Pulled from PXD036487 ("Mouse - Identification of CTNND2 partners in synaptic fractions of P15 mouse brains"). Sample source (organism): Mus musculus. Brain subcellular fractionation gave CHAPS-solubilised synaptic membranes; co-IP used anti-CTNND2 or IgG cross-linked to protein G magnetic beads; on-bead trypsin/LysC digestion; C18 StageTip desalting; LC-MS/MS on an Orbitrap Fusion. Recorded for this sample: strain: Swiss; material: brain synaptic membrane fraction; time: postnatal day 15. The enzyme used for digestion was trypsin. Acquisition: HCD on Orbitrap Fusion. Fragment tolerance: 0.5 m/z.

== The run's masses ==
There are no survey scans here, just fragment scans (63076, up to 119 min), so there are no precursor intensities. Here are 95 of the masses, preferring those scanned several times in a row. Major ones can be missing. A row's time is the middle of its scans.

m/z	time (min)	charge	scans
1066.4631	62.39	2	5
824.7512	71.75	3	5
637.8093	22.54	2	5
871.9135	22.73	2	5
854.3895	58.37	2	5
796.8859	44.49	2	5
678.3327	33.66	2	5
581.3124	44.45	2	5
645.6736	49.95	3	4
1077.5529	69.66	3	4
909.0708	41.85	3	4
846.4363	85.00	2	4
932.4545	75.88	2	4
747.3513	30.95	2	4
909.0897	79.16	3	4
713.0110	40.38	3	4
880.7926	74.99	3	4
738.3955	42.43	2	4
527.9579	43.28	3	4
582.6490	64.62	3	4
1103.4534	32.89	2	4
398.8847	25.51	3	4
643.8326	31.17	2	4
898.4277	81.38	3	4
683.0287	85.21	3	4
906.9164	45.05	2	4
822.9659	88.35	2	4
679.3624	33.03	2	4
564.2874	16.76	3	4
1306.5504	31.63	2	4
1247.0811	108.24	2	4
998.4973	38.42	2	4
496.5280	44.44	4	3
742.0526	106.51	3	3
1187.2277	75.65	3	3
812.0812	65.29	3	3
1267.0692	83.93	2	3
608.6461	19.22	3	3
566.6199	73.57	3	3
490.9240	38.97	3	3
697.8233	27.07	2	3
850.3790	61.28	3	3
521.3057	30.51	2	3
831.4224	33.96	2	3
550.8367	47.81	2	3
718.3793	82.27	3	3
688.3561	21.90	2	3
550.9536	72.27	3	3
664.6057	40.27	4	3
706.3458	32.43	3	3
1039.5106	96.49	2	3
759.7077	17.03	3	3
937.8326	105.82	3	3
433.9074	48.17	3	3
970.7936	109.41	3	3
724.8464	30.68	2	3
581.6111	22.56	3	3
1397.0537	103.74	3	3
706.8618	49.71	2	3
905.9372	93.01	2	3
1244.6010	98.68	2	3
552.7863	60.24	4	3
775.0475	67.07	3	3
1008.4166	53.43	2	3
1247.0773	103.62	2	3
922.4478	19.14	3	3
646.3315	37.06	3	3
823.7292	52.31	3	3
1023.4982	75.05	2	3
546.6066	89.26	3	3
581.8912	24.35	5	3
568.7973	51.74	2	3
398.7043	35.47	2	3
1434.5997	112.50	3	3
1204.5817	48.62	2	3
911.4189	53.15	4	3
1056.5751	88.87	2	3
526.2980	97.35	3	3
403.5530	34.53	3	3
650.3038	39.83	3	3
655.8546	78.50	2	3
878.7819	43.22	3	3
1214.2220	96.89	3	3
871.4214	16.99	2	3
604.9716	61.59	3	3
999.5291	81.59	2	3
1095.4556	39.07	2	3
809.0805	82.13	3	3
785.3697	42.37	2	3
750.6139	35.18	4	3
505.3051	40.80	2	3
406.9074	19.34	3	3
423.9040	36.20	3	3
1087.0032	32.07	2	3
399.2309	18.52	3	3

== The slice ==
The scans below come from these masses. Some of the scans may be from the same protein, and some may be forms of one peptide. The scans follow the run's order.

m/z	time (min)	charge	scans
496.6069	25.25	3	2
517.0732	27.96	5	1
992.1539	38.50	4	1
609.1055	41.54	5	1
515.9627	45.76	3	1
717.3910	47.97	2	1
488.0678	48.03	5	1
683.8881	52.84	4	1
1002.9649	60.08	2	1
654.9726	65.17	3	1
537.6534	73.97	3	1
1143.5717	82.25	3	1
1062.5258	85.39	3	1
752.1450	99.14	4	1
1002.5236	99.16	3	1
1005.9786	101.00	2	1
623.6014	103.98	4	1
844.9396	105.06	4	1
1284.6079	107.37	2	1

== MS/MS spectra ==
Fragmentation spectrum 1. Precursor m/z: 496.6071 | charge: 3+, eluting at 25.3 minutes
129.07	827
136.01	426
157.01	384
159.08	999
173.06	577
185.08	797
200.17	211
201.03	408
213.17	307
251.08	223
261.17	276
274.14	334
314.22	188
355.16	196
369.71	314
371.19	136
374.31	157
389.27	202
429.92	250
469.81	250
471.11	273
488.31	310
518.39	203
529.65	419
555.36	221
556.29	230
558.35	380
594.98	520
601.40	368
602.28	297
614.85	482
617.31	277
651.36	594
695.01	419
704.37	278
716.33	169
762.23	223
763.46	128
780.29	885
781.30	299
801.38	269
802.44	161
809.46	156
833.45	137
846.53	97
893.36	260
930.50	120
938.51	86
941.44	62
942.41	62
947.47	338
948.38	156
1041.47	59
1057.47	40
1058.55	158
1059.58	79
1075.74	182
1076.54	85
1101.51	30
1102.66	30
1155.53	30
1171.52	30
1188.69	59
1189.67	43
Top candidate: VSLLQNESVEKNK, 0.99
From: TNF receptor-associated factor 3 (Traf3, Q60803)
Peaks accounted for:
129.07	827	y1-H2O
136.01	426	unknown
157.01	384	unknown
159.08	999	a2
173.06	577	unknown
185.08	797	unknown
200.17	211	unknown
201.03	408	unknown
213.17	307	unknown
251.08	223	unknown
261.17	276	y2
274.14	334	unknown
314.22	188	unknown
355.16	196	unknown
369.71	314	unknown
371.19	136	y3-H2O
374.31	157	unknown
389.27	202	y3
429.92	250	unknown
469.81	250	unknown
471.11	273	unknown
488.31	310	unknown
518.39	203	y4
529.65	419	unknown
555.36	221	unknown
556.29	230	unknown
558.35	380	unknown
594.98	520	y10 2+
601.40	368	unknown
602.28	297	unknown
614.85	482	unknown
617.31	277	y5
651.36	594	y11 2+
695.01	419	y12 2+
704.37	278	y6
716.33	169	unknown
762.23	223	unknown
763.46	128	unknown
780.29	885	unknown
781.30	299	unknown
801.38	269	unknown
802.44	161	unknown
809.46	156	unknown
833.45	137	y7
846.53	97	unknown
893.36	260	unknown
930.50	120	unknown
938.51	86	unknown
941.44	62	unknown
942.41	62	unknown
947.47	338	y8
948.38	156	y8 iso1
1041.47	59	unknown
1057.47	40	y9-H2O
1058.55	158	unknown
1059.58	79	unknown
1075.74	182	y9
1076.54	85	y9 iso1
1101.51	30	unknown
1102.66	30	unknown
1155.53	30	unknown
1171.52	30	y10-NH3
1188.69	59	y10
1189.67	43	y10 iso1

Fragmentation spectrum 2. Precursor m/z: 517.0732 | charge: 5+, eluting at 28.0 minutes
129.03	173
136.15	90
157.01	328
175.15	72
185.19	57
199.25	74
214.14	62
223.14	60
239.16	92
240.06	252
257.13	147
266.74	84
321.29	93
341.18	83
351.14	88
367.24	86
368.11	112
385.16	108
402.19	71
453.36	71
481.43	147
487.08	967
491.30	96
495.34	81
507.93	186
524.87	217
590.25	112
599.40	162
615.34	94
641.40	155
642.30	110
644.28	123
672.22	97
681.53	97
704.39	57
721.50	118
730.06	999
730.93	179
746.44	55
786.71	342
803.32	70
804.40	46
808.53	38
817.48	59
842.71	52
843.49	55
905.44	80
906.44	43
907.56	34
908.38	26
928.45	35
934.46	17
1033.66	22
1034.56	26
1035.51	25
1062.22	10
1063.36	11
Top candidate: QQQQQQQILPGDRKPLYHYGR, 0.99
From: Misshapen-like kinase 1 (Mink1, Q9JM52)
Peaks accounted for:
129.03	173	unknown
136.15	90	imm Y
157.01	328	y1-H2O
175.15	72	y1
185.19	57	unknown
199.25	74	unknown
214.14	62	y2-H2O
223.14	60	unknown
239.16	92	b2-H2O
240.06	252	b2-NH3
257.13	147	b2
266.74	84	y4 2+
321.29	93	b5 2+
341.18	83	unknown
351.14	88	unknown
367.24	86	b3-H2O
368.11	112	b3-NH3
385.16	108	b3
402.19	71	unknown
453.36	71	y7 2+
481.43	147	unknown
487.08	967	y12 3+
491.30	96	unknown
495.34	81	b4-H2O
507.93	186	unknown
524.87	217	y13 3+
590.25	112	unknown
599.40	162	unknown
615.34	94	unknown
641.40	155	b5
642.30	110	unknown
644.28	123	unknown
672.22	97	unknown
681.53	97	y11 2+
704.39	57	unknown
721.50	118	unknown
730.06	999	y12 2+
730.93	179	unknown
746.44	55	unknown
786.71	342	y13 2+
803.32	70	unknown
804.40	46	unknown
808.53	38	y6
817.48	59	unknown
842.71	52	unknown
843.49	55	unknown
905.44	80	y7
906.44	43	y7 iso1
907.56	34	unknown
908.38	26	unknown
928.45	35	unknown
934.46	17	unknown
1033.66	22	y8
1034.56	26	unknown
1035.51	25	unknown
1062.22	10	unknown
1063.36	11	unknown

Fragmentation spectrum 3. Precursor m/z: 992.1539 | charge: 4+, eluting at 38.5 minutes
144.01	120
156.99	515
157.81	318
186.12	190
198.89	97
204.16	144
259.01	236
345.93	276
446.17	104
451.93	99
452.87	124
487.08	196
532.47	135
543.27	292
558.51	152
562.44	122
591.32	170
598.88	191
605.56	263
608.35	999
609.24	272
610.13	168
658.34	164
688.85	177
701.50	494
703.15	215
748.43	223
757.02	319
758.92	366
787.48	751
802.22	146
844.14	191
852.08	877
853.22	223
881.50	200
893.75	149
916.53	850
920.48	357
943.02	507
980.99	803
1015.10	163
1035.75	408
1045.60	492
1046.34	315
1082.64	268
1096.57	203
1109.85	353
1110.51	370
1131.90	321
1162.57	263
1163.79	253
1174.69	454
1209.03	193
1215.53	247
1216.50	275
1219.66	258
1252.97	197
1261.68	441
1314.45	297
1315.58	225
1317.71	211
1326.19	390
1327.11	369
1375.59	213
Top candidate: KAMDYSSSSEEVESSEEEEEEGDGEPSEGSRDTPGGR with an M+1 precursor, 0.99
From: Misshapen-like kinase 1 (Mink1, Q9JM52)
Peaks accounted for:
144.01	120	unknown
156.99	515	unknown
157.81	318	unknown
186.12	190	unknown
198.89	97	unknown
204.16	144	unknown
259.01	236	unknown
345.93	276	unknown
446.17	104	b4
451.93	99	y9 2+
452.87	124	unknown
487.08	196	y5
532.47	135	unknown
543.27	292	unknown
558.51	152	unknown
562.44	122	unknown
591.32	170	b5-H2O
598.88	191	unknown
605.56	263	unknown
608.35	999	b11 2+ or y12 2+
609.24	272	unknown
610.13	168	unknown
658.34	164	unknown
688.85	177	unknown
701.50	494	y14 2+
703.15	215	unknown
748.43	223	unknown
757.02	319	unknown
758.92	366	y15 2+
787.48	751	y16 2+
802.22	146	unknown
844.14	191	unknown
852.08	877	y17 2+
853.22	223	unknown
881.50	200	unknown
893.75	149	unknown
916.53	850	y18 2+
920.48	357	unknown
943.02	507	unknown
980.99	803	y19 2+
1015.10	163	unknown
1035.75	408	unknown
1045.60	492	y20 2+
1046.34	315	unknown
1082.64	268	unknown
1096.57	203	unknown
1109.85	353	y21 2+
1110.51	370	unknown
1131.90	321	b20 2+
1162.57	263	unknown
1163.79	253	unknown
1174.69	454	y22 2+
1209.03	193	y23-H2O 2+
1215.53	247	y12 or b11
1216.50	275	unknown
1219.66	258	unknown
1252.97	197	unknown
1261.68	441	y24 2+
1314.45	297	b12
1315.58	225	b12 iso1
1317.71	211	unknown
1326.19	390	y25 2+
1327.11	369	unknown
1375.59	213	y26 2+ or b25 2+

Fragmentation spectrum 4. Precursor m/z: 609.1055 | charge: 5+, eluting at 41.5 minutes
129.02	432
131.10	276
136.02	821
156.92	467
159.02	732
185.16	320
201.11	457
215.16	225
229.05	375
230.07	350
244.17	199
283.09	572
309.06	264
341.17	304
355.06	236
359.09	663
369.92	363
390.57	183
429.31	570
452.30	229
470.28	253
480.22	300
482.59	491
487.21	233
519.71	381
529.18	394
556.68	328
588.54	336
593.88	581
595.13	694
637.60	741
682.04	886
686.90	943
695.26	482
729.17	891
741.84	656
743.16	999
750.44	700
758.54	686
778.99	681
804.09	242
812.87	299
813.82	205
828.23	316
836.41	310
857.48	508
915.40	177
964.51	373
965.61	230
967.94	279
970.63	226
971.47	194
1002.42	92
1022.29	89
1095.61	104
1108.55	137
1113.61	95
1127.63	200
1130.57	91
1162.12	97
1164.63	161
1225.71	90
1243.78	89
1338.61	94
Top candidate: RSDPGWERSDSVLPASHGHLPQAGSLER, 0.99
From: Misshapen-like kinase 1 (Mink1, Q9JM52)
Peaks accounted for:
129.02	432	a1
131.10	276	unknown
136.02	821	unknown
156.92	467	unknown
159.02	732	imm W
185.16	320	unknown
201.11	457	unknown
215.16	225	unknown
229.05	375	unknown
230.07	350	unknown
244.17	199	b2
283.09	572	unknown
309.06	264	unknown
341.17	304	unknown
355.06	236	unknown
359.09	663	b3
369.92	363	unknown
390.57	183	unknown
429.31	570	y8 2+
452.30	229	unknown
470.28	253	unknown
480.22	300	unknown
482.59	491	unknown
487.21	233	y4-NH3 or y14 3+
519.71	381	y15 3+
529.18	394	unknown
556.68	328	unknown
588.54	336	unknown
593.88	581	b10 2+
595.13	694	unknown
637.60	741	b11 2+
682.04	886	unknown
686.90	943	b12 2+ or y20 3+
695.26	482	unknown
729.17	891	b20 3+
741.84	656	unknown
743.16	999	unknown
750.44	700	unknown
758.54	686	unknown
778.99	681	y15 2+
804.09	242	b22 3+
812.87	299	unknown
813.82	205	unknown
828.23	316	b7
836.41	310	unknown
857.48	508	y8
915.40	177	unknown
964.51	373	unknown
965.61	230	unknown
967.94	279	b18 2+
970.63	226	y9
971.47	194	unknown
1002.42	92	unknown
1022.29	89	unknown
1095.61	104	unknown
1108.55	137	unknown
1113.61	95	unknown
1127.63	200	unknown
1130.57	91	unknown
1162.12	97	unknown
1164.63	161	y11
1225.71	90	unknown
1243.78	89	unknown
1338.61	94	unknown

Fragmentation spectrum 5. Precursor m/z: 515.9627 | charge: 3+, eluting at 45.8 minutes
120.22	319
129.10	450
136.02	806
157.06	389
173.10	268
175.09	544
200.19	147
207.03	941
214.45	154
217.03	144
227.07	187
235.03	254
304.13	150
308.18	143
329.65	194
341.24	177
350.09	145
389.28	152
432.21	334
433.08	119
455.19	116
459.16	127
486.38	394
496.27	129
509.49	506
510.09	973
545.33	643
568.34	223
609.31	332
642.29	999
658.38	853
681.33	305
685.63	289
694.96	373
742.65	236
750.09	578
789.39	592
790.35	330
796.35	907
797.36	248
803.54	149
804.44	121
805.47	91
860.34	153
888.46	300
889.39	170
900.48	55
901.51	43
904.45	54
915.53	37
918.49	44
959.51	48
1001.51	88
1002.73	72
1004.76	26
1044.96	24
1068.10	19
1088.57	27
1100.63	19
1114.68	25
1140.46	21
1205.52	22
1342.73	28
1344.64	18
Top candidate: RAIGEDFVLLKER, 0.99
From: Misshapen-like kinase 1 (Mink1, Q9JM52)
Peaks accounted for:
120.22	319	imm F
129.10	450	a1
136.02	806	unknown
157.06	389	y1-H2O
173.10	268	unknown
175.09	544	y1
200.19	147	unknown
207.03	941	unknown
214.45	154	unknown
217.03	144	unknown
227.07	187	unknown
235.03	254	unknown
304.13	150	y2
308.18	143	unknown
329.65	194	y5 2+
341.24	177	b3
350.09	145	unknown
389.28	152	unknown
432.21	334	y3
433.08	119	y3 iso1
455.19	116	unknown
459.16	127	unknown
486.38	394	unknown
496.27	129	unknown
509.49	506	unknown
510.09	973	unknown
545.33	643	y4
568.34	223	unknown
609.31	332	unknown
642.29	999	b6
658.38	853	y5
681.33	305	unknown
685.63	289	unknown
694.96	373	unknown
742.65	236	unknown
750.09	578	unknown
789.39	592	b7
790.35	330	b7 iso1
796.35	907	unknown
797.36	248	unknown
803.54	149	unknown
804.44	121	unknown
805.47	91	unknown
860.34	153	unknown
888.46	300	b8
889.39	170	b8 iso1
900.48	55	unknown
901.51	43	unknown
904.45	54	y7
915.53	37	unknown
918.49	44	unknown
959.51	48	unknown
1001.51	88	b9
1002.73	72	unknown
1004.76	26	unknown
1044.96	24	unknown
1068.10	19	unknown
1088.57	27	unknown
1100.63	19	unknown
1114.68	25	b10
1140.46	21	unknown
1205.52	22	y10
1342.73	28	unknown
1344.64	18	unknown

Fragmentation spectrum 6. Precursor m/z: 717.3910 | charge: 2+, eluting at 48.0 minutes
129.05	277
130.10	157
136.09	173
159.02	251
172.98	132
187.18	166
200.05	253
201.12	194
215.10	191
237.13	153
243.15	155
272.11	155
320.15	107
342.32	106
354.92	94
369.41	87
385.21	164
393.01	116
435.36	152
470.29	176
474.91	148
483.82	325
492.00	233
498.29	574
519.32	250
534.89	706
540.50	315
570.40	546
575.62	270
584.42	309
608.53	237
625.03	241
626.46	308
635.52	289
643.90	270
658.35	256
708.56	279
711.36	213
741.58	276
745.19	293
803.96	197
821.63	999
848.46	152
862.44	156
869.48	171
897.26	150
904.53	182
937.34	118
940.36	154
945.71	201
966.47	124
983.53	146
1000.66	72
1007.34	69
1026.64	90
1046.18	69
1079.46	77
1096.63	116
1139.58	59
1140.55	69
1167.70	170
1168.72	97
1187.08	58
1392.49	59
Top candidate: RDILKENNIAFT, 0.99
From: Small ribosomal subunit protein mS31 (Mrps31, Q61733)
Peaks accounted for:
129.05	277	a1
130.10	157	unknown
136.09	173	unknown
159.02	251	unknown
172.98	132	unknown
187.18	166	unknown
200.05	253	unknown
201.12	194	unknown
215.10	191	unknown
237.13	153	unknown
243.15	155	unknown
272.11	155	b2
320.15	107	y3-H2O
342.32	106	unknown
354.92	94	unknown
369.41	87	unknown
385.21	164	b3
393.01	116	unknown
435.36	152	b7 2+
470.29	176	a4
474.91	148	unknown
483.82	325	unknown
492.00	233	unknown
498.29	574	b4
519.32	250	unknown
534.89	706	unknown
540.50	315	unknown
570.40	546	unknown
575.62	270	unknown
584.42	309	b10 2+
608.53	237	b5-H2O
625.03	241	unknown
626.46	308	b5
635.52	289	unknown
643.90	270	unknown
658.35	256	unknown
708.56	279	p-H2O 2+
711.36	213	unknown
741.58	276	unknown
745.19	293	unknown
803.96	197	unknown
821.63	999	unknown
848.46	152	unknown
862.44	156	unknown
869.48	171	b7
897.26	150	unknown
904.53	182	unknown
937.34	118	unknown
940.36	154	unknown
945.71	201	unknown
966.47	124	b8-NH3
983.53	146	b8
1000.66	72	unknown
1007.34	69	unknown
1026.64	90	unknown
1046.18	69	unknown
1079.46	77	b9-NH3
1096.63	116	b9
1139.58	59	a10
1140.55	69	unknown
1167.70	170	b10
1168.72	97	b10 iso1
1187.08	58	unknown
1392.49	59	unknown

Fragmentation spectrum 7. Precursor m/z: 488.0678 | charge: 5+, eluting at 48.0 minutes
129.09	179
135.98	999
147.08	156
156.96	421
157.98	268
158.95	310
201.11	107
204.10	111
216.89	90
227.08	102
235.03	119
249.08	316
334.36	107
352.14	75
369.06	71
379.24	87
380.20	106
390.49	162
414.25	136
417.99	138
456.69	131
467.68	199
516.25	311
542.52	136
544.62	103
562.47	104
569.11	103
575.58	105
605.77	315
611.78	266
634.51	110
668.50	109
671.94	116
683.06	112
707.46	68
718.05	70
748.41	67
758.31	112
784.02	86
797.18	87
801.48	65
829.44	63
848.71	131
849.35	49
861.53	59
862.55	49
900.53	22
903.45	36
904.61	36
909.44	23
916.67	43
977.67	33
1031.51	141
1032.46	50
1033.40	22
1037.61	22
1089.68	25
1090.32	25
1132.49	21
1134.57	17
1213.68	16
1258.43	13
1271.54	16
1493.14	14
Top candidate: YIITLHELLAHTPHEHVERK, 0.99
From: Ras-specific guanine nucleotide-releasing factor 2 (Rasgrf2, P70392)
Peaks accounted for:
129.09	179	y1-H2O
135.98	999	imm Y
147.08	156	y1
156.96	421	unknown
157.98	268	unknown
158.95	310	unknown
201.11	107	unknown
204.10	111	unknown
216.89	90	y3 2+
227.08	102	unknown
235.03	119	unknown
249.08	316	a2
334.36	107	unknown
352.14	75	unknown
369.06	71	unknown
379.24	87	unknown
380.20	106	unknown
390.49	162	b3 or y6-H2O 2+
414.25	136	y3-H2O
417.99	138	unknown
456.69	131	unknown
467.68	199	y7 2+
516.25	311	y8 2+
542.52	136	unknown
544.62	103	unknown
562.47	104	unknown
569.11	103	unknown
575.58	105	b10-H2O 2+
605.77	315	y15-H2O 3+
611.78	266	y15 3+
634.51	110	unknown
668.50	109	y5
671.94	116	unknown
683.06	112	unknown
707.46	68	unknown
718.05	70	unknown
748.41	67	unknown
758.31	112	unknown
784.02	86	y13 2+
797.18	87	unknown
801.48	65	unknown
829.44	63	unknown
848.71	131	y14 2+
849.35	49	unknown
861.53	59	unknown
862.55	49	unknown
900.53	22	unknown
903.45	36	unknown
904.61	36	unknown
909.44	23	unknown
916.67	43	unknown
977.67	33	unknown
1031.51	141	y8
1032.46	50	y8 iso1
1033.40	22	unknown
1037.61	22	unknown
1089.68	25	unknown
1090.32	25	unknown
1132.49	21	y9
1134.57	17	unknown
1213.68	16	unknown
1258.43	13	unknown
1271.54	16	unknown
1493.14	14	unknown

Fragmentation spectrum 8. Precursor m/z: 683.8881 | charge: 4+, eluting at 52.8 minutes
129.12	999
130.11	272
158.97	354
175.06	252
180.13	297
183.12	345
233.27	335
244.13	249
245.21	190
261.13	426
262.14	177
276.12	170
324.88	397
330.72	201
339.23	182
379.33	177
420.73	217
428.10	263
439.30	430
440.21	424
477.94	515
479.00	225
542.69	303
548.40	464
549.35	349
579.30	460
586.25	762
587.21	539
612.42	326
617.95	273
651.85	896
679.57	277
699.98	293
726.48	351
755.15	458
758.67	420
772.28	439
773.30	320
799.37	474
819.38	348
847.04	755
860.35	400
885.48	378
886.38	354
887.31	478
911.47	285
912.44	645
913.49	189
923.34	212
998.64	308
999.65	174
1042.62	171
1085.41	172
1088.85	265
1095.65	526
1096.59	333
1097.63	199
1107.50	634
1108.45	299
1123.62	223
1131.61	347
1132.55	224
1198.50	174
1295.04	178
Top candidate: RIEAEEAIKGLNGQKPLGAAEPITVK, 0.90
From: ELAV-like protein 3 (Elavl3, Q60900)
Peaks accounted for:
129.12	999	a1 or y1-H2O
130.11	272	unknown
158.97	354	unknown
175.06	252	unknown
180.13	297	unknown
183.12	345	unknown
233.27	335	unknown
244.13	249	unknown
245.21	190	unknown
261.13	426	unknown
262.14	177	unknown
276.12	170	unknown
324.88	397	unknown
330.72	201	unknown
339.23	182	unknown
379.33	177	y7 2+
420.73	217	unknown
428.10	263	unknown
439.30	430	unknown
440.21	424	unknown
477.94	515	unknown
479.00	225	unknown
542.69	303	unknown
548.40	464	y11 2+
549.35	349	unknown
579.30	460	b16 3+
586.25	762	unknown
587.21	539	unknown
612.42	326	y12 2+
617.95	273	unknown
651.85	896	unknown
679.57	277	p-H2O 4+
699.98	293	unknown
726.48	351	unknown
755.15	458	y22 3+ or b14 2+
758.67	420	b22 3+
772.28	439	unknown
773.30	320	unknown
799.37	474	b7
819.38	348	b15 2+
847.04	755	y17 2+
860.35	400	unknown
885.48	378	y9
886.38	354	unknown
887.31	478	unknown
911.47	285	y18 2+
912.44	645	b8
913.49	189	b8 iso1
923.34	212	unknown
998.64	308	y10
999.65	174	y10 iso1
1042.62	171	unknown
1085.41	172	unknown
1088.85	265	b21 2+
1095.65	526	y11
1096.59	333	y11 iso1
1097.63	199	unknown
1107.50	634	unknown
1108.45	299	unknown
1123.62	223	y22-NH3 2+ or y22-H2O 2+
1131.61	347	unknown
1132.55	224	unknown
1198.50	174	unknown
1295.04	178	unknown

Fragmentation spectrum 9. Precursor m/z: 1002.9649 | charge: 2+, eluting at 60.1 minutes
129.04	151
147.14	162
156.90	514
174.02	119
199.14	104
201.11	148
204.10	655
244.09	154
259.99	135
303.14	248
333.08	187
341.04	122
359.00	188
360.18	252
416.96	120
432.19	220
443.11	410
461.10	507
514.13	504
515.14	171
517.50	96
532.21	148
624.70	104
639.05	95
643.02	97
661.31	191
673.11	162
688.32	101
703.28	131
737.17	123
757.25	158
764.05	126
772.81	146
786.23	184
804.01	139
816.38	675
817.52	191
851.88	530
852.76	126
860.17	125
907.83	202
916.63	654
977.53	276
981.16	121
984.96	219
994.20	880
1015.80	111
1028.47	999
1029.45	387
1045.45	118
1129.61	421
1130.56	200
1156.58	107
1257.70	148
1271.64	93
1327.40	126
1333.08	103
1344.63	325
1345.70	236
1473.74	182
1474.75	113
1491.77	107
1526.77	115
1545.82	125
Top candidate: [Acetyl]-MEGTAESQTPDLRDVEGK, 0.99
From: Leucine rich adaptor protein 1 (Lurap1, Q9D6I9)
Peaks accounted for:
129.04	151	y1-H2O
147.14	162	y1
156.90	514	unknown
174.02	119	b1
199.14	104	unknown
201.11	148	unknown
204.10	655	y2
244.09	154	unknown
259.99	135	unknown
303.14	248	b2
333.08	187	y3
341.04	122	unknown
359.00	188	unknown
360.18	252	b3
416.96	120	unknown
432.19	220	y4
443.11	410	b4-H2O
461.10	507	b4
514.13	504	b5-H2O
515.14	171	b5-H2O iso1
517.50	96	unknown
532.21	148	b5
624.70	104	unknown
639.05	95	unknown
643.02	97	unknown
661.31	191	b6
673.11	162	unknown
688.32	101	unknown
703.28	131	y6
737.17	123	unknown
757.25	158	unknown
764.05	126	unknown
772.81	146	y14 2+
786.23	184	unknown
804.01	139	unknown
816.38	675	y7
817.52	191	y7 iso1
851.88	530	y16 2+
852.76	126	unknown
860.17	125	unknown
907.83	202	unknown
916.63	654	y17 2+
977.53	276	unknown
981.16	121	unknown
984.96	219	unknown
994.20	880	p-H2O 2+
1015.80	111	unknown
1028.47	999	y9
1029.45	387	y9 iso1
1045.45	118	unknown
1129.61	421	y10
1130.56	200	y10 iso1
1156.58	107	unknown
1257.70	148	y11
1271.64	93	unknown
1327.40	126	unknown
1333.08	103	unknown
1344.63	325	y12
1345.70	236	y12 iso1
1473.74	182	y13
1474.75	113	y13 iso1
1491.77	107	unknown
1526.77	115	unknown
1545.82	125	unknown

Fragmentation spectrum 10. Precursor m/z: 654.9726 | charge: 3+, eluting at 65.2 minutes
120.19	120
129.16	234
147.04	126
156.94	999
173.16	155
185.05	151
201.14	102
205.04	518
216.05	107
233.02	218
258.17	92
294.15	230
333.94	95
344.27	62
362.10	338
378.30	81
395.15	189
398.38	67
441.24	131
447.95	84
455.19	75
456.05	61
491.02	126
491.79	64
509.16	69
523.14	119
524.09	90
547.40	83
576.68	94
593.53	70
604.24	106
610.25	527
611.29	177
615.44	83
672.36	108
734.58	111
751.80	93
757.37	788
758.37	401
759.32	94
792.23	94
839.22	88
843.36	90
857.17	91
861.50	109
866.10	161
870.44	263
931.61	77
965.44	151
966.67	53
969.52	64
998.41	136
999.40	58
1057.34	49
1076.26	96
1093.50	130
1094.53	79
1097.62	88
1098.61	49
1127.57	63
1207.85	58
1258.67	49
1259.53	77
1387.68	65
Top candidate: TMSQKEMEQLFSQYGR, 0.99
From: ELAV-like protein 3 (Elavl3, Q60900)
Peaks accounted for:
120.19	120	imm F
129.16	234	unknown
147.04	126	unknown
156.94	999	y1-H2O
173.16	155	unknown
185.05	151	unknown
201.14	102	unknown
205.04	518	a2
216.05	107	unknown
233.02	218	b2
258.17	92	unknown
294.15	230	unknown
333.94	95	unknown
344.27	62	unknown
362.10	338	unknown
378.30	81	unknown
395.15	189	y3
398.38	67	unknown
441.24	131	unknown
447.95	84	b4
455.19	75	unknown
456.05	61	unknown
491.02	126	unknown
491.79	64	unknown
509.16	69	unknown
523.14	119	y4
524.09	90	unknown
547.40	83	b9 2+
576.68	94	unknown
593.53	70	unknown
604.24	106	b10 2+
610.25	527	y5
611.29	177	y5 iso1
615.44	83	unknown
672.36	108	unknown
734.58	111	unknown
751.80	93	unknown
757.37	788	y6
758.37	401	unknown
759.32	94	unknown
792.23	94	unknown
839.22	88	unknown
843.36	90	unknown
857.17	91	unknown
861.50	109	unknown
866.10	161	y14 2+
870.44	263	y7
931.61	77	y15 2+
965.44	151	b8
966.67	53	unknown
969.52	64	unknown
998.41	136	y8
999.40	58	y8 iso1
1057.34	49	unknown
1076.26	96	unknown
1093.50	130	b9
1094.53	79	b9 iso1
1097.62	88	unknown
1098.61	49	unknown
1127.57	63	y9
1207.85	58	unknown
1258.67	49	y10
1259.53	77	unknown
1387.68	65	y11

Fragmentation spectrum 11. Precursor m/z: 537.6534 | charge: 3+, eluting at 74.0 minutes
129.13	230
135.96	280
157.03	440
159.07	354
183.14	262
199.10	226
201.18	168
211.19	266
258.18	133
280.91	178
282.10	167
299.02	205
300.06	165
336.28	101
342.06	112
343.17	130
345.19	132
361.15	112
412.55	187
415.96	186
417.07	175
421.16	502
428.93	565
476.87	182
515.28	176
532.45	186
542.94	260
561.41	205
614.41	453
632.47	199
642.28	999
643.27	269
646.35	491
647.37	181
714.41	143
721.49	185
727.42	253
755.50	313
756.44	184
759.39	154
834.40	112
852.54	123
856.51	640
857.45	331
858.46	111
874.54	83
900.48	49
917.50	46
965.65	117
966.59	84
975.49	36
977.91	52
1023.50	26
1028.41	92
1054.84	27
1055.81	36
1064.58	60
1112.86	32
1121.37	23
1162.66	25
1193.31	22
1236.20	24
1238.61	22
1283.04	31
Top candidate: TRDGLVIPLVELSAK, 0.99
From: Zinc finger SWIM domain-containing protein 8 (Zswim8, Q3UHH1)
Peaks accounted for:
129.13	230	y1-H2O
135.96	280	unknown
157.03	440	unknown
159.07	354	unknown
183.14	262	unknown
199.10	226	unknown
201.18	168	y2-NH3
211.19	266	unknown
258.18	133	b2
280.91	178	unknown
282.10	167	unknown
299.02	205	unknown
300.06	165	unknown
336.28	101	unknown
342.06	112	unknown
343.17	130	unknown
345.19	132	a3
361.15	112	unknown
412.55	187	unknown
415.96	186	unknown
417.07	175	unknown
421.16	502	unknown
428.93	565	y8 2+
476.87	182	unknown
515.28	176	a5
532.45	186	unknown
542.94	260	unknown
561.41	205	unknown
614.41	453	unknown
632.47	199	unknown
642.28	999	b6
643.27	269	b6 iso1
646.35	491	y6
647.37	181	y6 iso1
714.41	143	unknown
721.49	185	unknown
727.42	253	unknown
755.50	313	y14 2+ or b7
756.44	184	unknown
759.39	154	y7
834.40	112	b8-H2O
852.54	123	b8
856.51	640	y8
857.45	331	y8 iso1
858.46	111	unknown
874.54	83	unknown
900.48	49	unknown
917.50	46	unknown
965.65	117	b9
966.59	84	b9 iso1
975.49	36	unknown
977.91	52	unknown
1023.50	26	unknown
1028.41	92	unknown
1054.84	27	unknown
1055.81	36	unknown
1064.58	60	b10
1112.86	32	unknown
1121.37	23	unknown
1162.66	25	unknown
1193.31	22	unknown
1236.20	24	unknown
1238.61	22	y12
1283.04	31	unknown

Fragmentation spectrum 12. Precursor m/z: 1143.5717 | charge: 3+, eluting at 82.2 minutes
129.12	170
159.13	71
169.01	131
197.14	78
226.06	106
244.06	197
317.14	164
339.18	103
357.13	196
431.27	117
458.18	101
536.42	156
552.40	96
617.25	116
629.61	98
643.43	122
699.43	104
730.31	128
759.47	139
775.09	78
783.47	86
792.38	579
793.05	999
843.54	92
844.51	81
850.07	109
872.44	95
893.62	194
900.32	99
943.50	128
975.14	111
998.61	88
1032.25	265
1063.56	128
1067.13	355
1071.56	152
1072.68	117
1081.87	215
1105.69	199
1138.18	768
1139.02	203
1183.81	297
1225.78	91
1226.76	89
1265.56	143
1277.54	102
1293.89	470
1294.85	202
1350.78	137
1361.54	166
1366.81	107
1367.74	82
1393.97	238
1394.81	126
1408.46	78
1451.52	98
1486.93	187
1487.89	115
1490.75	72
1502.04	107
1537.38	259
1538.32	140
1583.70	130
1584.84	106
Top candidate: DKITGQSLGYGFVNYSDPNDADKAINTLNGLK, 0.99
From: ELAV-like protein 3 (Elavl3, Q60900)
Peaks accounted for:
129.12	170	y1-H2O
159.13	71	y3 2+
169.01	131	unknown
197.14	78	unknown
226.06	106	b2-H2O
244.06	197	b2
317.14	164	y3
339.18	103	b3-H2O
357.13	196	b3
431.27	117	y4
458.18	101	b4
536.42	156	y10 2+
552.40	96	unknown
617.25	116	unknown
629.61	98	unknown
643.43	122	unknown
699.43	104	unknown
730.31	128	b7
759.47	139	y7
775.09	78	unknown
783.47	86	unknown
792.38	579	y15 2+
793.05	999	unknown
843.54	92	b8
844.51	81	unknown
850.07	109	y16 2+
872.44	95	y8
893.62	194	y17 2+
900.32	99	b9
943.50	128	y9
975.14	111	y18 2+
998.61	88	unknown
1032.25	265	y19 2+ or b29-H2O 3+
1063.56	128	b10
1067.13	355	unknown
1071.56	152	y10
1072.68	117	y10 iso1
1081.87	215	y20 2+
1105.69	199	unknown
1138.18	768	unknown
1139.02	203	unknown
1183.81	297	y22 2+
1225.78	91	unknown
1226.76	89	unknown
1265.56	143	y23 2+
1277.54	102	unknown
1293.89	470	y24 2+
1294.85	202	unknown
1350.78	137	unknown
1361.54	166	unknown
1366.81	107	unknown
1367.74	82	unknown
1393.97	238	y26 2+
1394.81	126	unknown
1408.46	78	unknown
1451.52	98	unknown
1486.93	187	unknown
1487.89	115	unknown
1490.75	72	b28-H2O 2+
1502.04	107	unknown
1537.38	259	unknown
1538.32	140	unknown
1583.70	130	y15
1584.84	106	y15 iso1

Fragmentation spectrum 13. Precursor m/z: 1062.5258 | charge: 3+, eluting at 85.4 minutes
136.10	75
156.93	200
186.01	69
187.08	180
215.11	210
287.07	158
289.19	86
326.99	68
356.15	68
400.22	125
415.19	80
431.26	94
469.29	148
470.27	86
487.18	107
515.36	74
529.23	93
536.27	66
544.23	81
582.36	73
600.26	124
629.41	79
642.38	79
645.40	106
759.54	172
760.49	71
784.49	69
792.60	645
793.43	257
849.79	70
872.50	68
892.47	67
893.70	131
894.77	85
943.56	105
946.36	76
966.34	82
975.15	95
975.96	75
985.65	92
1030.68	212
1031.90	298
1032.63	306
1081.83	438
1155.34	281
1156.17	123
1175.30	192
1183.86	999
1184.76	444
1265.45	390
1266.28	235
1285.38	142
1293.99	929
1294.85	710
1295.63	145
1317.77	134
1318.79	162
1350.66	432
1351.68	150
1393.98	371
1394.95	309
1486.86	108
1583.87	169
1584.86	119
Relative to scan 12, this peptide measures about 243.14 Da lighter. Shared peaks include that scan's y16 2+, y17 2+, y18 2+, y20 2+, y22 2+, y23 2+, y24 2+ and y26 2+. Shifted by that mass: scan 12's b4 to 215.11 (b2 here), b7 to 487.18 (b5 here), b8 to 600.26 (b6 here).
Top candidate: ITGQSLGYGFVNYSDPNDADKAINTLNGLK, 0.99
From: ELAV-like protein 3 (Elavl3, Q60900)
Peaks accounted for:
136.10	75	imm Y
156.93	200	unknown
186.01	69	unknown
187.08	180	a2
215.11	210	b2
287.07	158	unknown
289.19	86	unknown
326.99	68	unknown
356.15	68	unknown
400.22	125	b4
415.19	80	unknown
431.26	94	y4
469.29	148	b5-H2O
470.27	86	unknown
487.18	107	b5
515.36	74	unknown
529.23	93	unknown
536.27	66	y10 2+
544.23	81	y5
582.36	73	b6-H2O
600.26	124	b6
629.41	79	unknown
642.38	79	unknown
645.40	106	y6
759.54	172	y7
760.49	71	y7 iso1
784.49	69	unknown
792.60	645	y15 2+
793.43	257	unknown
849.79	70	y16 2+
872.50	68	y8
892.47	67	unknown
893.70	131	y17 2+
894.77	85	unknown
943.56	105	y9
946.36	76	unknown
966.34	82	unknown
975.15	95	y18 2+
975.96	75	unknown
985.65	92	unknown
1030.68	212	unknown
1031.90	298	y19 2+
1032.63	306	unknown
1081.83	438	y20 2+
1155.34	281	y21 2+
1156.17	123	unknown
1175.30	192	unknown
1183.86	999	y22 2+
1184.76	444	unknown
1265.45	390	y23 2+
1266.28	235	unknown
1285.38	142	unknown
1293.99	929	y24 2+
1294.85	710	unknown
1295.63	145	unknown
1317.77	134	unknown
1318.79	162	unknown
1350.66	432	y25 2+
1351.68	150	unknown
1393.98	371	y26 2+
1394.95	309	unknown
1486.86	108	y14
1583.87	169	y15
1584.86	119	y15 iso1

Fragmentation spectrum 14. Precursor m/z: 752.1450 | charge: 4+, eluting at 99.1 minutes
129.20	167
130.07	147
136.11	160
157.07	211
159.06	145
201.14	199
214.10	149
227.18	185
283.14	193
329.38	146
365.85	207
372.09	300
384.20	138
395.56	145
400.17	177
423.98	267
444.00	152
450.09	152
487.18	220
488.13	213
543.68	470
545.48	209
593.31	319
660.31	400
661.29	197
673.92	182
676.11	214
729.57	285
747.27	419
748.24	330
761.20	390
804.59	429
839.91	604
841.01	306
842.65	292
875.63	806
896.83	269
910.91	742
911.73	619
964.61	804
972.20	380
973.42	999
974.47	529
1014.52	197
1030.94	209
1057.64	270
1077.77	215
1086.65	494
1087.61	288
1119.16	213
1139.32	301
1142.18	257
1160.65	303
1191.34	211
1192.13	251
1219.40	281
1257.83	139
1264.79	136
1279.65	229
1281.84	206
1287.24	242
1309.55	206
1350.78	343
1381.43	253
Top candidate: RNEFLSPELVAAASAVADSLPFDKQTTK, 0.99
From: Small ribosomal subunit protein mS31 (Mrps31, Q61733)
Peaks accounted for:
129.20	167	a1 or y1-H2O
130.07	147	unknown
136.11	160	b2 2+
157.07	211	unknown
159.06	145	unknown
201.14	199	unknown
214.10	149	unknown
227.18	185	unknown
283.14	193	unknown
329.38	146	unknown
365.85	207	unknown
372.09	300	a3
384.20	138	unknown
395.56	145	unknown
400.17	177	b3
423.98	267	unknown
444.00	152	unknown
450.09	152	unknown
487.18	220	b8 2+
488.13	213	unknown
543.68	470	b9 2+
545.48	209	unknown
593.31	319	b10 2+
660.31	400	b5
661.29	197	b5 iso1
673.92	182	unknown
676.11	214	y12 2+
729.57	285	unknown
747.27	419	b6
748.24	330	unknown
761.20	390	y14 2+
804.59	429	y15 2+
839.91	604	y16 2+
841.01	306	unknown
842.65	292	unknown
875.63	806	y17 2+
896.83	269	unknown
910.91	742	y18 2+
911.73	619	unknown
964.61	804	y8
972.20	380	unknown
973.42	999	b8
974.47	529	b8 iso1
1014.52	197	unknown
1030.94	209	unknown
1057.64	270	unknown
1077.77	215	y9
1086.65	494	b9
1087.61	288	b9 iso1
1119.16	213	unknown
1139.32	301	unknown
1142.18	257	unknown
1160.65	303	unknown
1191.34	211	unknown
1192.13	251	b23-H2O 2+
1219.40	281	unknown
1257.83	139	unknown
1264.79	136	unknown
1279.65	229	y11
1281.84	206	unknown
1287.24	242	unknown
1309.55	206	unknown
1350.78	343	y12
1381.43	253	unknown

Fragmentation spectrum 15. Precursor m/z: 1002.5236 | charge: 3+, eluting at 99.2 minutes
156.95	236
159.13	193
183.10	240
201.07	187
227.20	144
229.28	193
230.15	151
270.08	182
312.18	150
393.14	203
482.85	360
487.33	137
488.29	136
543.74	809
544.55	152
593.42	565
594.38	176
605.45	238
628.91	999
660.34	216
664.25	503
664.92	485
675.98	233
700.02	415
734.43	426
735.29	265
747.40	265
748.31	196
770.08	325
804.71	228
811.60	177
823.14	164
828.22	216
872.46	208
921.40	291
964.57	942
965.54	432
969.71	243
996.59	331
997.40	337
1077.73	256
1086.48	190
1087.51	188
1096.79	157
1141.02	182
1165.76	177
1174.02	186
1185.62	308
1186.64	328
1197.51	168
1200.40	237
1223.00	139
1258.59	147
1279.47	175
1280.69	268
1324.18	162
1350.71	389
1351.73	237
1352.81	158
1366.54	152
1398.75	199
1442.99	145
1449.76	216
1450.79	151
The same neutral mass as scan 14, in a different charge state and at about the same time. Recurring here: scan 14's b9, b9 2+, b10 2+, y8, y9, y12, y12 2+ and y15 2+.
Top candidate: RNEFLSPELVAAASAVADSLPFDKQTTK, 0.99
From: Small ribosomal subunit protein mS31 (Mrps31, Q61733)
Peaks accounted for:
156.95	236	unknown
159.13	193	unknown
183.10	240	unknown
201.07	187	unknown
227.20	144	unknown
229.28	193	unknown
230.15	151	unknown
270.08	182	unknown
312.18	150	unknown
393.14	203	unknown
482.85	360	y8 2+
487.33	137	b8 2+
488.29	136	unknown
543.74	809	b9 2+
544.55	152	unknown
593.42	565	b10 2+
594.38	176	unknown
605.45	238	y5
628.91	999	b11 2+
660.34	216	b5
664.25	503	b12 2+
664.92	485	unknown
675.98	233	y12 2+
700.02	415	b13 2+
734.43	426	b14-H2O 2+
735.29	265	unknown
747.40	265	b6
748.31	196	unknown
770.08	325	b15-H2O 2+
804.71	228	y15 2+
811.60	177	unknown
823.14	164	unknown
828.22	216	unknown
872.46	208	unknown
921.40	291	b18 2+
964.57	942	y8
965.54	432	y8 iso1
969.71	243	unknown
996.59	331	p-H2O 3+
997.40	337	unknown
1077.73	256	y9
1086.48	190	b9
1087.51	188	unknown
1096.79	157	unknown
1141.02	182	unknown
1165.76	177	unknown
1174.02	186	y23 2+
1185.62	308	b10
1186.64	328	unknown
1197.51	168	unknown
1200.40	237	unknown
1223.00	139	unknown
1258.59	147	unknown
1279.47	175	unknown
1280.69	268	unknown
1324.18	162	unknown
1350.71	389	y12
1351.73	237	y12 iso1
1352.81	158	unknown
1366.54	152	unknown
1398.75	199	b13
1442.99	145	unknown
1449.76	216	y13
1450.79	151	y13 iso1

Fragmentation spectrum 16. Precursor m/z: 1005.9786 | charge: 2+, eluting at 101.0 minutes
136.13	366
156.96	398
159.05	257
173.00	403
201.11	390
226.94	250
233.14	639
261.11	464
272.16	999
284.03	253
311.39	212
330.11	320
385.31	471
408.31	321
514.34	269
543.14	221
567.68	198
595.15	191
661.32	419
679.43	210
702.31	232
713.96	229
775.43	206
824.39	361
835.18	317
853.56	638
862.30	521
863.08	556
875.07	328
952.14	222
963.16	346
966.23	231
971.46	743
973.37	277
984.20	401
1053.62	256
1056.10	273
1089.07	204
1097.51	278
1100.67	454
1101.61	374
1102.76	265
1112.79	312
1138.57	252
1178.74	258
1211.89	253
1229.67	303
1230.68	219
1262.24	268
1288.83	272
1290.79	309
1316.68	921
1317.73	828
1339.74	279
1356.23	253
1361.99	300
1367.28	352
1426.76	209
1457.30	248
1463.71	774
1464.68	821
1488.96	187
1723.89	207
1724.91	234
Top candidate: SLSPYFSEEFYFEIPR, 0.99
From: Ras GTPase-activating protein 2 (Rasa2, P58069)
Peaks accounted for:
136.13	366	imm Y
156.96	398	unknown
159.05	257	unknown
173.00	403	a2
201.11	390	b2
226.94	250	unknown
233.14	639	unknown
261.11	464	unknown
272.16	999	y2
284.03	253	unknown
311.39	212	unknown
330.11	320	unknown
385.31	471	y3
408.31	321	unknown
514.34	269	y4
543.14	221	unknown
567.68	198	unknown
595.15	191	unknown
661.32	419	y5
679.43	210	unknown
702.31	232	unknown
713.96	229	unknown
775.43	206	unknown
824.39	361	y6
835.18	317	unknown
853.56	638	unknown
862.30	521	y13 2+
863.08	556	unknown
875.07	328	unknown
952.14	222	unknown
963.16	346	unknown
966.23	231	unknown
971.46	743	y7
973.37	277	unknown
984.20	401	unknown
1053.62	256	unknown
1056.10	273	unknown
1089.07	204	unknown
1097.51	278	unknown
1100.67	454	y8
1101.61	374	y8 iso1
1102.76	265	unknown
1112.79	312	unknown
1138.57	252	unknown
1178.74	258	unknown
1211.89	253	unknown
1229.67	303	y9
1230.68	219	y9 iso1
1262.24	268	unknown
1288.83	272	unknown
1290.79	309	unknown
1316.68	921	y10
1317.73	828	y10 iso1
1339.74	279	unknown
1356.23	253	unknown
1361.99	300	unknown
1367.28	352	unknown
1426.76	209	unknown
1457.30	248	unknown
1463.71	774	y11
1464.68	821	y11 iso1
1488.96	187	unknown
1723.89	207	y13
1724.91	234	y13 iso1

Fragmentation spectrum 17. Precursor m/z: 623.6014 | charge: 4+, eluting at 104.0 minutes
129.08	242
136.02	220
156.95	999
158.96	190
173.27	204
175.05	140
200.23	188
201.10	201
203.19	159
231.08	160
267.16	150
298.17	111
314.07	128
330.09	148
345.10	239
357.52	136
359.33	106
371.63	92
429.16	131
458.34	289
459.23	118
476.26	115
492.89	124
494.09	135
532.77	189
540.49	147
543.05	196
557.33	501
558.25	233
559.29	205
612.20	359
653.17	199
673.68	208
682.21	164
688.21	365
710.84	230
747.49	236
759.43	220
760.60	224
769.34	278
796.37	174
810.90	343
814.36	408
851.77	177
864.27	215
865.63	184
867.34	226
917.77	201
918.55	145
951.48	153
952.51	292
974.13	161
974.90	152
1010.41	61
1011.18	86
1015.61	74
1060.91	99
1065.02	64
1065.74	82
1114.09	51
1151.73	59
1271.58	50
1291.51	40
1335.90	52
Top candidate: FRLDNLLNMAYGVKSPLSLIAR, 0.99
From: ELAV-like protein 3 (Elavl3, Q60900)
Peaks accounted for:
129.08	242	unknown
136.02	220	imm Y
156.95	999	y1-H2O
158.96	190	unknown
173.27	204	unknown
175.05	140	y1
200.23	188	unknown
201.10	201	unknown
203.19	159	unknown
231.08	160	unknown
267.16	150	unknown
298.17	111	unknown
314.07	128	unknown
330.09	148	unknown
345.10	239	unknown
357.52	136	unknown
359.33	106	y3
371.63	92	unknown
429.16	131	unknown
458.34	289	unknown
459.23	118	unknown
476.26	115	unknown
492.89	124	y9 2+
494.09	135	unknown
532.77	189	unknown
540.49	147	unknown
543.05	196	unknown
557.33	501	unknown
558.25	233	unknown
559.29	205	unknown
612.20	359	unknown
653.17	199	unknown
673.68	208	unknown
682.21	164	unknown
688.21	365	y13 2+
710.84	230	unknown
747.49	236	unknown
759.43	220	b6
760.60	224	unknown
769.34	278	y7
796.37	174	unknown
810.90	343	y15 2+
814.36	408	unknown
851.77	177	unknown
864.27	215	unknown
865.63	184	unknown
867.34	226	y16 2+
917.77	201	unknown
918.55	145	unknown
951.48	153	unknown
952.51	292	unknown
974.13	161	unknown
974.90	152	unknown
1010.41	61	b18 2+
1011.18	86	unknown
1015.61	74	unknown
1060.91	99	unknown
1065.02	64	unknown
1065.74	82	unknown
1114.09	51	unknown
1151.73	59	unknown
1271.58	50	unknown
1291.51	40	unknown
1335.90	52	unknown

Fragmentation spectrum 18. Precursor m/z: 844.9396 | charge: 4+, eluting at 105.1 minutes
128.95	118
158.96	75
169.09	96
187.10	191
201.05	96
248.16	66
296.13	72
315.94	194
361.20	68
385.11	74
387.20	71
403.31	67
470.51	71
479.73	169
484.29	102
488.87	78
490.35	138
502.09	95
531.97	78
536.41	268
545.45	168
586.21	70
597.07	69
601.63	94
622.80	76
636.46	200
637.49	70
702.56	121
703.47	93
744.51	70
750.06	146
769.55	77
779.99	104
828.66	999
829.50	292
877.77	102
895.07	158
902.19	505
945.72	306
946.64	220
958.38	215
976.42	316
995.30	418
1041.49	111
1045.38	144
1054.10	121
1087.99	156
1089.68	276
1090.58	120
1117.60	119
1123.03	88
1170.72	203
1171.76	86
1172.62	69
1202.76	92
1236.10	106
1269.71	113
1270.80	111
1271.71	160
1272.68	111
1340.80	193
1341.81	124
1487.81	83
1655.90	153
Top candidate: ASTSKEVDASLLSVVSFPAFAVEDSHLVELTK, 0.99
From: Phosphorylase b kinase regulatory subunit alpha, skeletal muscle isoform (Phka1, P18826)
Peaks accounted for:
128.95	118	unknown
158.96	75	unknown
169.09	96	unknown
187.10	191	unknown
201.05	96	unknown
248.16	66	y2
296.13	72	unknown
315.94	194	unknown
361.20	68	y3
385.11	74	unknown
387.20	71	unknown
403.31	67	unknown
470.51	71	unknown
479.73	169	unknown
484.29	102	unknown
488.87	78	b10 2+
490.35	138	y4
502.09	95	unknown
531.97	78	unknown
536.41	268	unknown
545.45	168	b11 2+
586.21	70	unknown
597.07	69	unknown
601.63	94	unknown
622.80	76	unknown
636.46	200	unknown
637.49	70	unknown
702.56	121	y6
703.47	93	unknown
744.51	70	unknown
750.06	146	unknown
769.55	77	unknown
779.99	104	unknown
828.66	999	y15 2+
829.50	292	unknown
877.77	102	unknown
895.07	158	unknown
902.19	505	y16 2+
945.72	306	y17 2+ or b19 2+
946.64	220	unknown
958.38	215	unknown
976.42	316	b10
995.30	418	y18 2+
1041.49	111	y9
1045.38	144	unknown
1054.10	121	unknown
1087.99	156	y20 2+
1089.68	276	b11
1090.58	120	b11 iso1
1117.60	119	unknown
1123.03	88	unknown
1170.72	203	y10
1171.76	86	y10 iso1
1172.62	69	unknown
1202.76	92	b12
1236.10	106	unknown
1269.71	113	y11
1270.80	111	y11 iso1
1271.71	160	unknown
1272.68	111	unknown
1340.80	193	y12
1341.81	124	y12 iso1
1487.81	83	y13
1655.90	153	y15

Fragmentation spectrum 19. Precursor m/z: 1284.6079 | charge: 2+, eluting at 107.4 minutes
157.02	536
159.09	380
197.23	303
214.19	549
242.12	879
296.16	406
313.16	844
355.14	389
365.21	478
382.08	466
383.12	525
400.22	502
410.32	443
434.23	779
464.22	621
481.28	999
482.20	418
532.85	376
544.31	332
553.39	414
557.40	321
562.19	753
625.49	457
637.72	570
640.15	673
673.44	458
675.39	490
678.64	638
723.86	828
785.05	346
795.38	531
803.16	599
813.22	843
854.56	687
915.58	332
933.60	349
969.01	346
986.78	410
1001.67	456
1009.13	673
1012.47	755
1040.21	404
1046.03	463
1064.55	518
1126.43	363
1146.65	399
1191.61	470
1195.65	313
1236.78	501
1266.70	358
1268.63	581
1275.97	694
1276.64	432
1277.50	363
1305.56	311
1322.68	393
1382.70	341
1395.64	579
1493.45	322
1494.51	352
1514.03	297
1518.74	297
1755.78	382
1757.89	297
Top candidate: QLASVADQPFENGFEEMIQWTK, 0.90
From: Small ribosomal subunit protein mS31 (Mrps31, Q61733)
Peaks accounted for:
157.02	536	unknown
159.09	380	imm W
197.23	303	unknown
214.19	549	a2
242.12	879	b2
296.16	406	b3-NH3
313.16	844	b3
355.14	389	unknown
365.21	478	unknown
382.08	466	unknown
383.12	525	unknown
400.22	502	b4
410.32	443	unknown
434.23	779	y3
464.22	621	unknown
481.28	999	b5-H2O
482.20	418	b5-H2O iso1
532.85	376	unknown
544.31	332	unknown
553.39	414	unknown
557.40	321	unknown
562.19	753	y4
625.49	457	unknown
637.72	570	unknown
640.15	673	unknown
673.44	458	unknown
675.39	490	y5
678.64	638	unknown
723.86	828	unknown
785.05	346	unknown
795.38	531	b8-H2O
803.16	599	unknown
813.22	843	unknown
854.56	687	unknown
915.58	332	unknown
933.60	349	unknown
969.01	346	unknown
986.78	410	unknown
1001.67	456	unknown
1009.13	673	unknown
1012.47	755	unknown
1040.21	404	unknown
1046.03	463	unknown
1064.55	518	y8
1126.43	363	unknown
1146.65	399	unknown
1191.61	470	unknown
1195.65	313	unknown
1236.78	501	unknown
1266.70	358	unknown
1268.63	581	y10
1275.97	694	p-H2O 2+
1276.64	432	unknown
1277.50	363	unknown
1305.56	311	unknown
1322.68	393	unknown
1382.70	341	y11
1395.64	579	unknown
1493.45	322	unknown
1494.51	352	unknown
1514.03	297	unknown
1518.74	297	unknown
1755.78	382	y14
1757.89	297	unknown

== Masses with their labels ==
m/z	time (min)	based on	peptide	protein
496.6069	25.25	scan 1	VSLLQNESVEKNK	Traf3
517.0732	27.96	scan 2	QQQQQQQILPGDRKPLYHYGR	Mink1
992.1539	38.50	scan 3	KAMDYSSSSEEVESSEEEEEEGDGEPSEGSRDTPGGR with an M+1 precursor	Mink1
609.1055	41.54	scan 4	RSDPGWERSDSVLPASHGHLPQAGSLER	Mink1
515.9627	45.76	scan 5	RAIGEDFVLLKER	Mink1
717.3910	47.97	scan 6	RDILKENNIAFT	Mrps31
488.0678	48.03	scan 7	YIITLHELLAHTPHEHVERK	Rasgrf2
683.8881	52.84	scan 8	RIEAEEAIKGLNGQKPLGAAEPITVK	Elavl3
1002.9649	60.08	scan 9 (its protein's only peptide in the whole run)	[Acetyl]-MEGTAESQTPDLRDVEGK	Lurap1 (rests on one peptide)
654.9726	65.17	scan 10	TMSQKEMEQLFSQYGR	Elavl3
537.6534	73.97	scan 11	TRDGLVIPLVELSAK	Zswim8
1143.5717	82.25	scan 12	DKITGQSLGYGFVNYSDPNDADKAINTLNGLK	Elavl3
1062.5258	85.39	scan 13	ITGQSLGYGFVNYSDPNDADKAINTLNGLK	Elavl3
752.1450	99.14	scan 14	RNEFLSPELVAAASAVADSLPFDKQTTK	Mrps31
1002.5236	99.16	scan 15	RNEFLSPELVAAASAVADSLPFDKQTTK	Mrps31
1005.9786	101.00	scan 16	SLSPYFSEEFYFEIPR	Rasa2
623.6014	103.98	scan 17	FRLDNLLNMAYGVKSPLSLIAR	Elavl3
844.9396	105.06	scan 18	ASTSKEVDASLLSVVSFPAFAVEDSHLVELTK	Phka1
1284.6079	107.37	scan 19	QLASVADQPFENGFEEMIQWTK	Mrps31

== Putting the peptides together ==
- Scans 2, 3, 4 and 5: 4 peptides of Misshapen-like kinase 1 (Mink1, Q9JM52). These scans cover residues 491-511, 705-732, 772-784 and 795-831 of its 1308 residues.
- Scans 6, 14, 15 and 19: 3 peptides of Small ribosomal subunit protein mS31 (Mrps31, Q61733). These scans cover residues 136-163, 274-295 and 373-384 of its 384 residues.
- Scans 8, 10, 12, 13 and 17: 5 peptides of ELAV-like protein 3 (Elavl3, Q60900). These scans cover residues 73-104, 135-150, 176-201 and 237-258 of its 367 residues.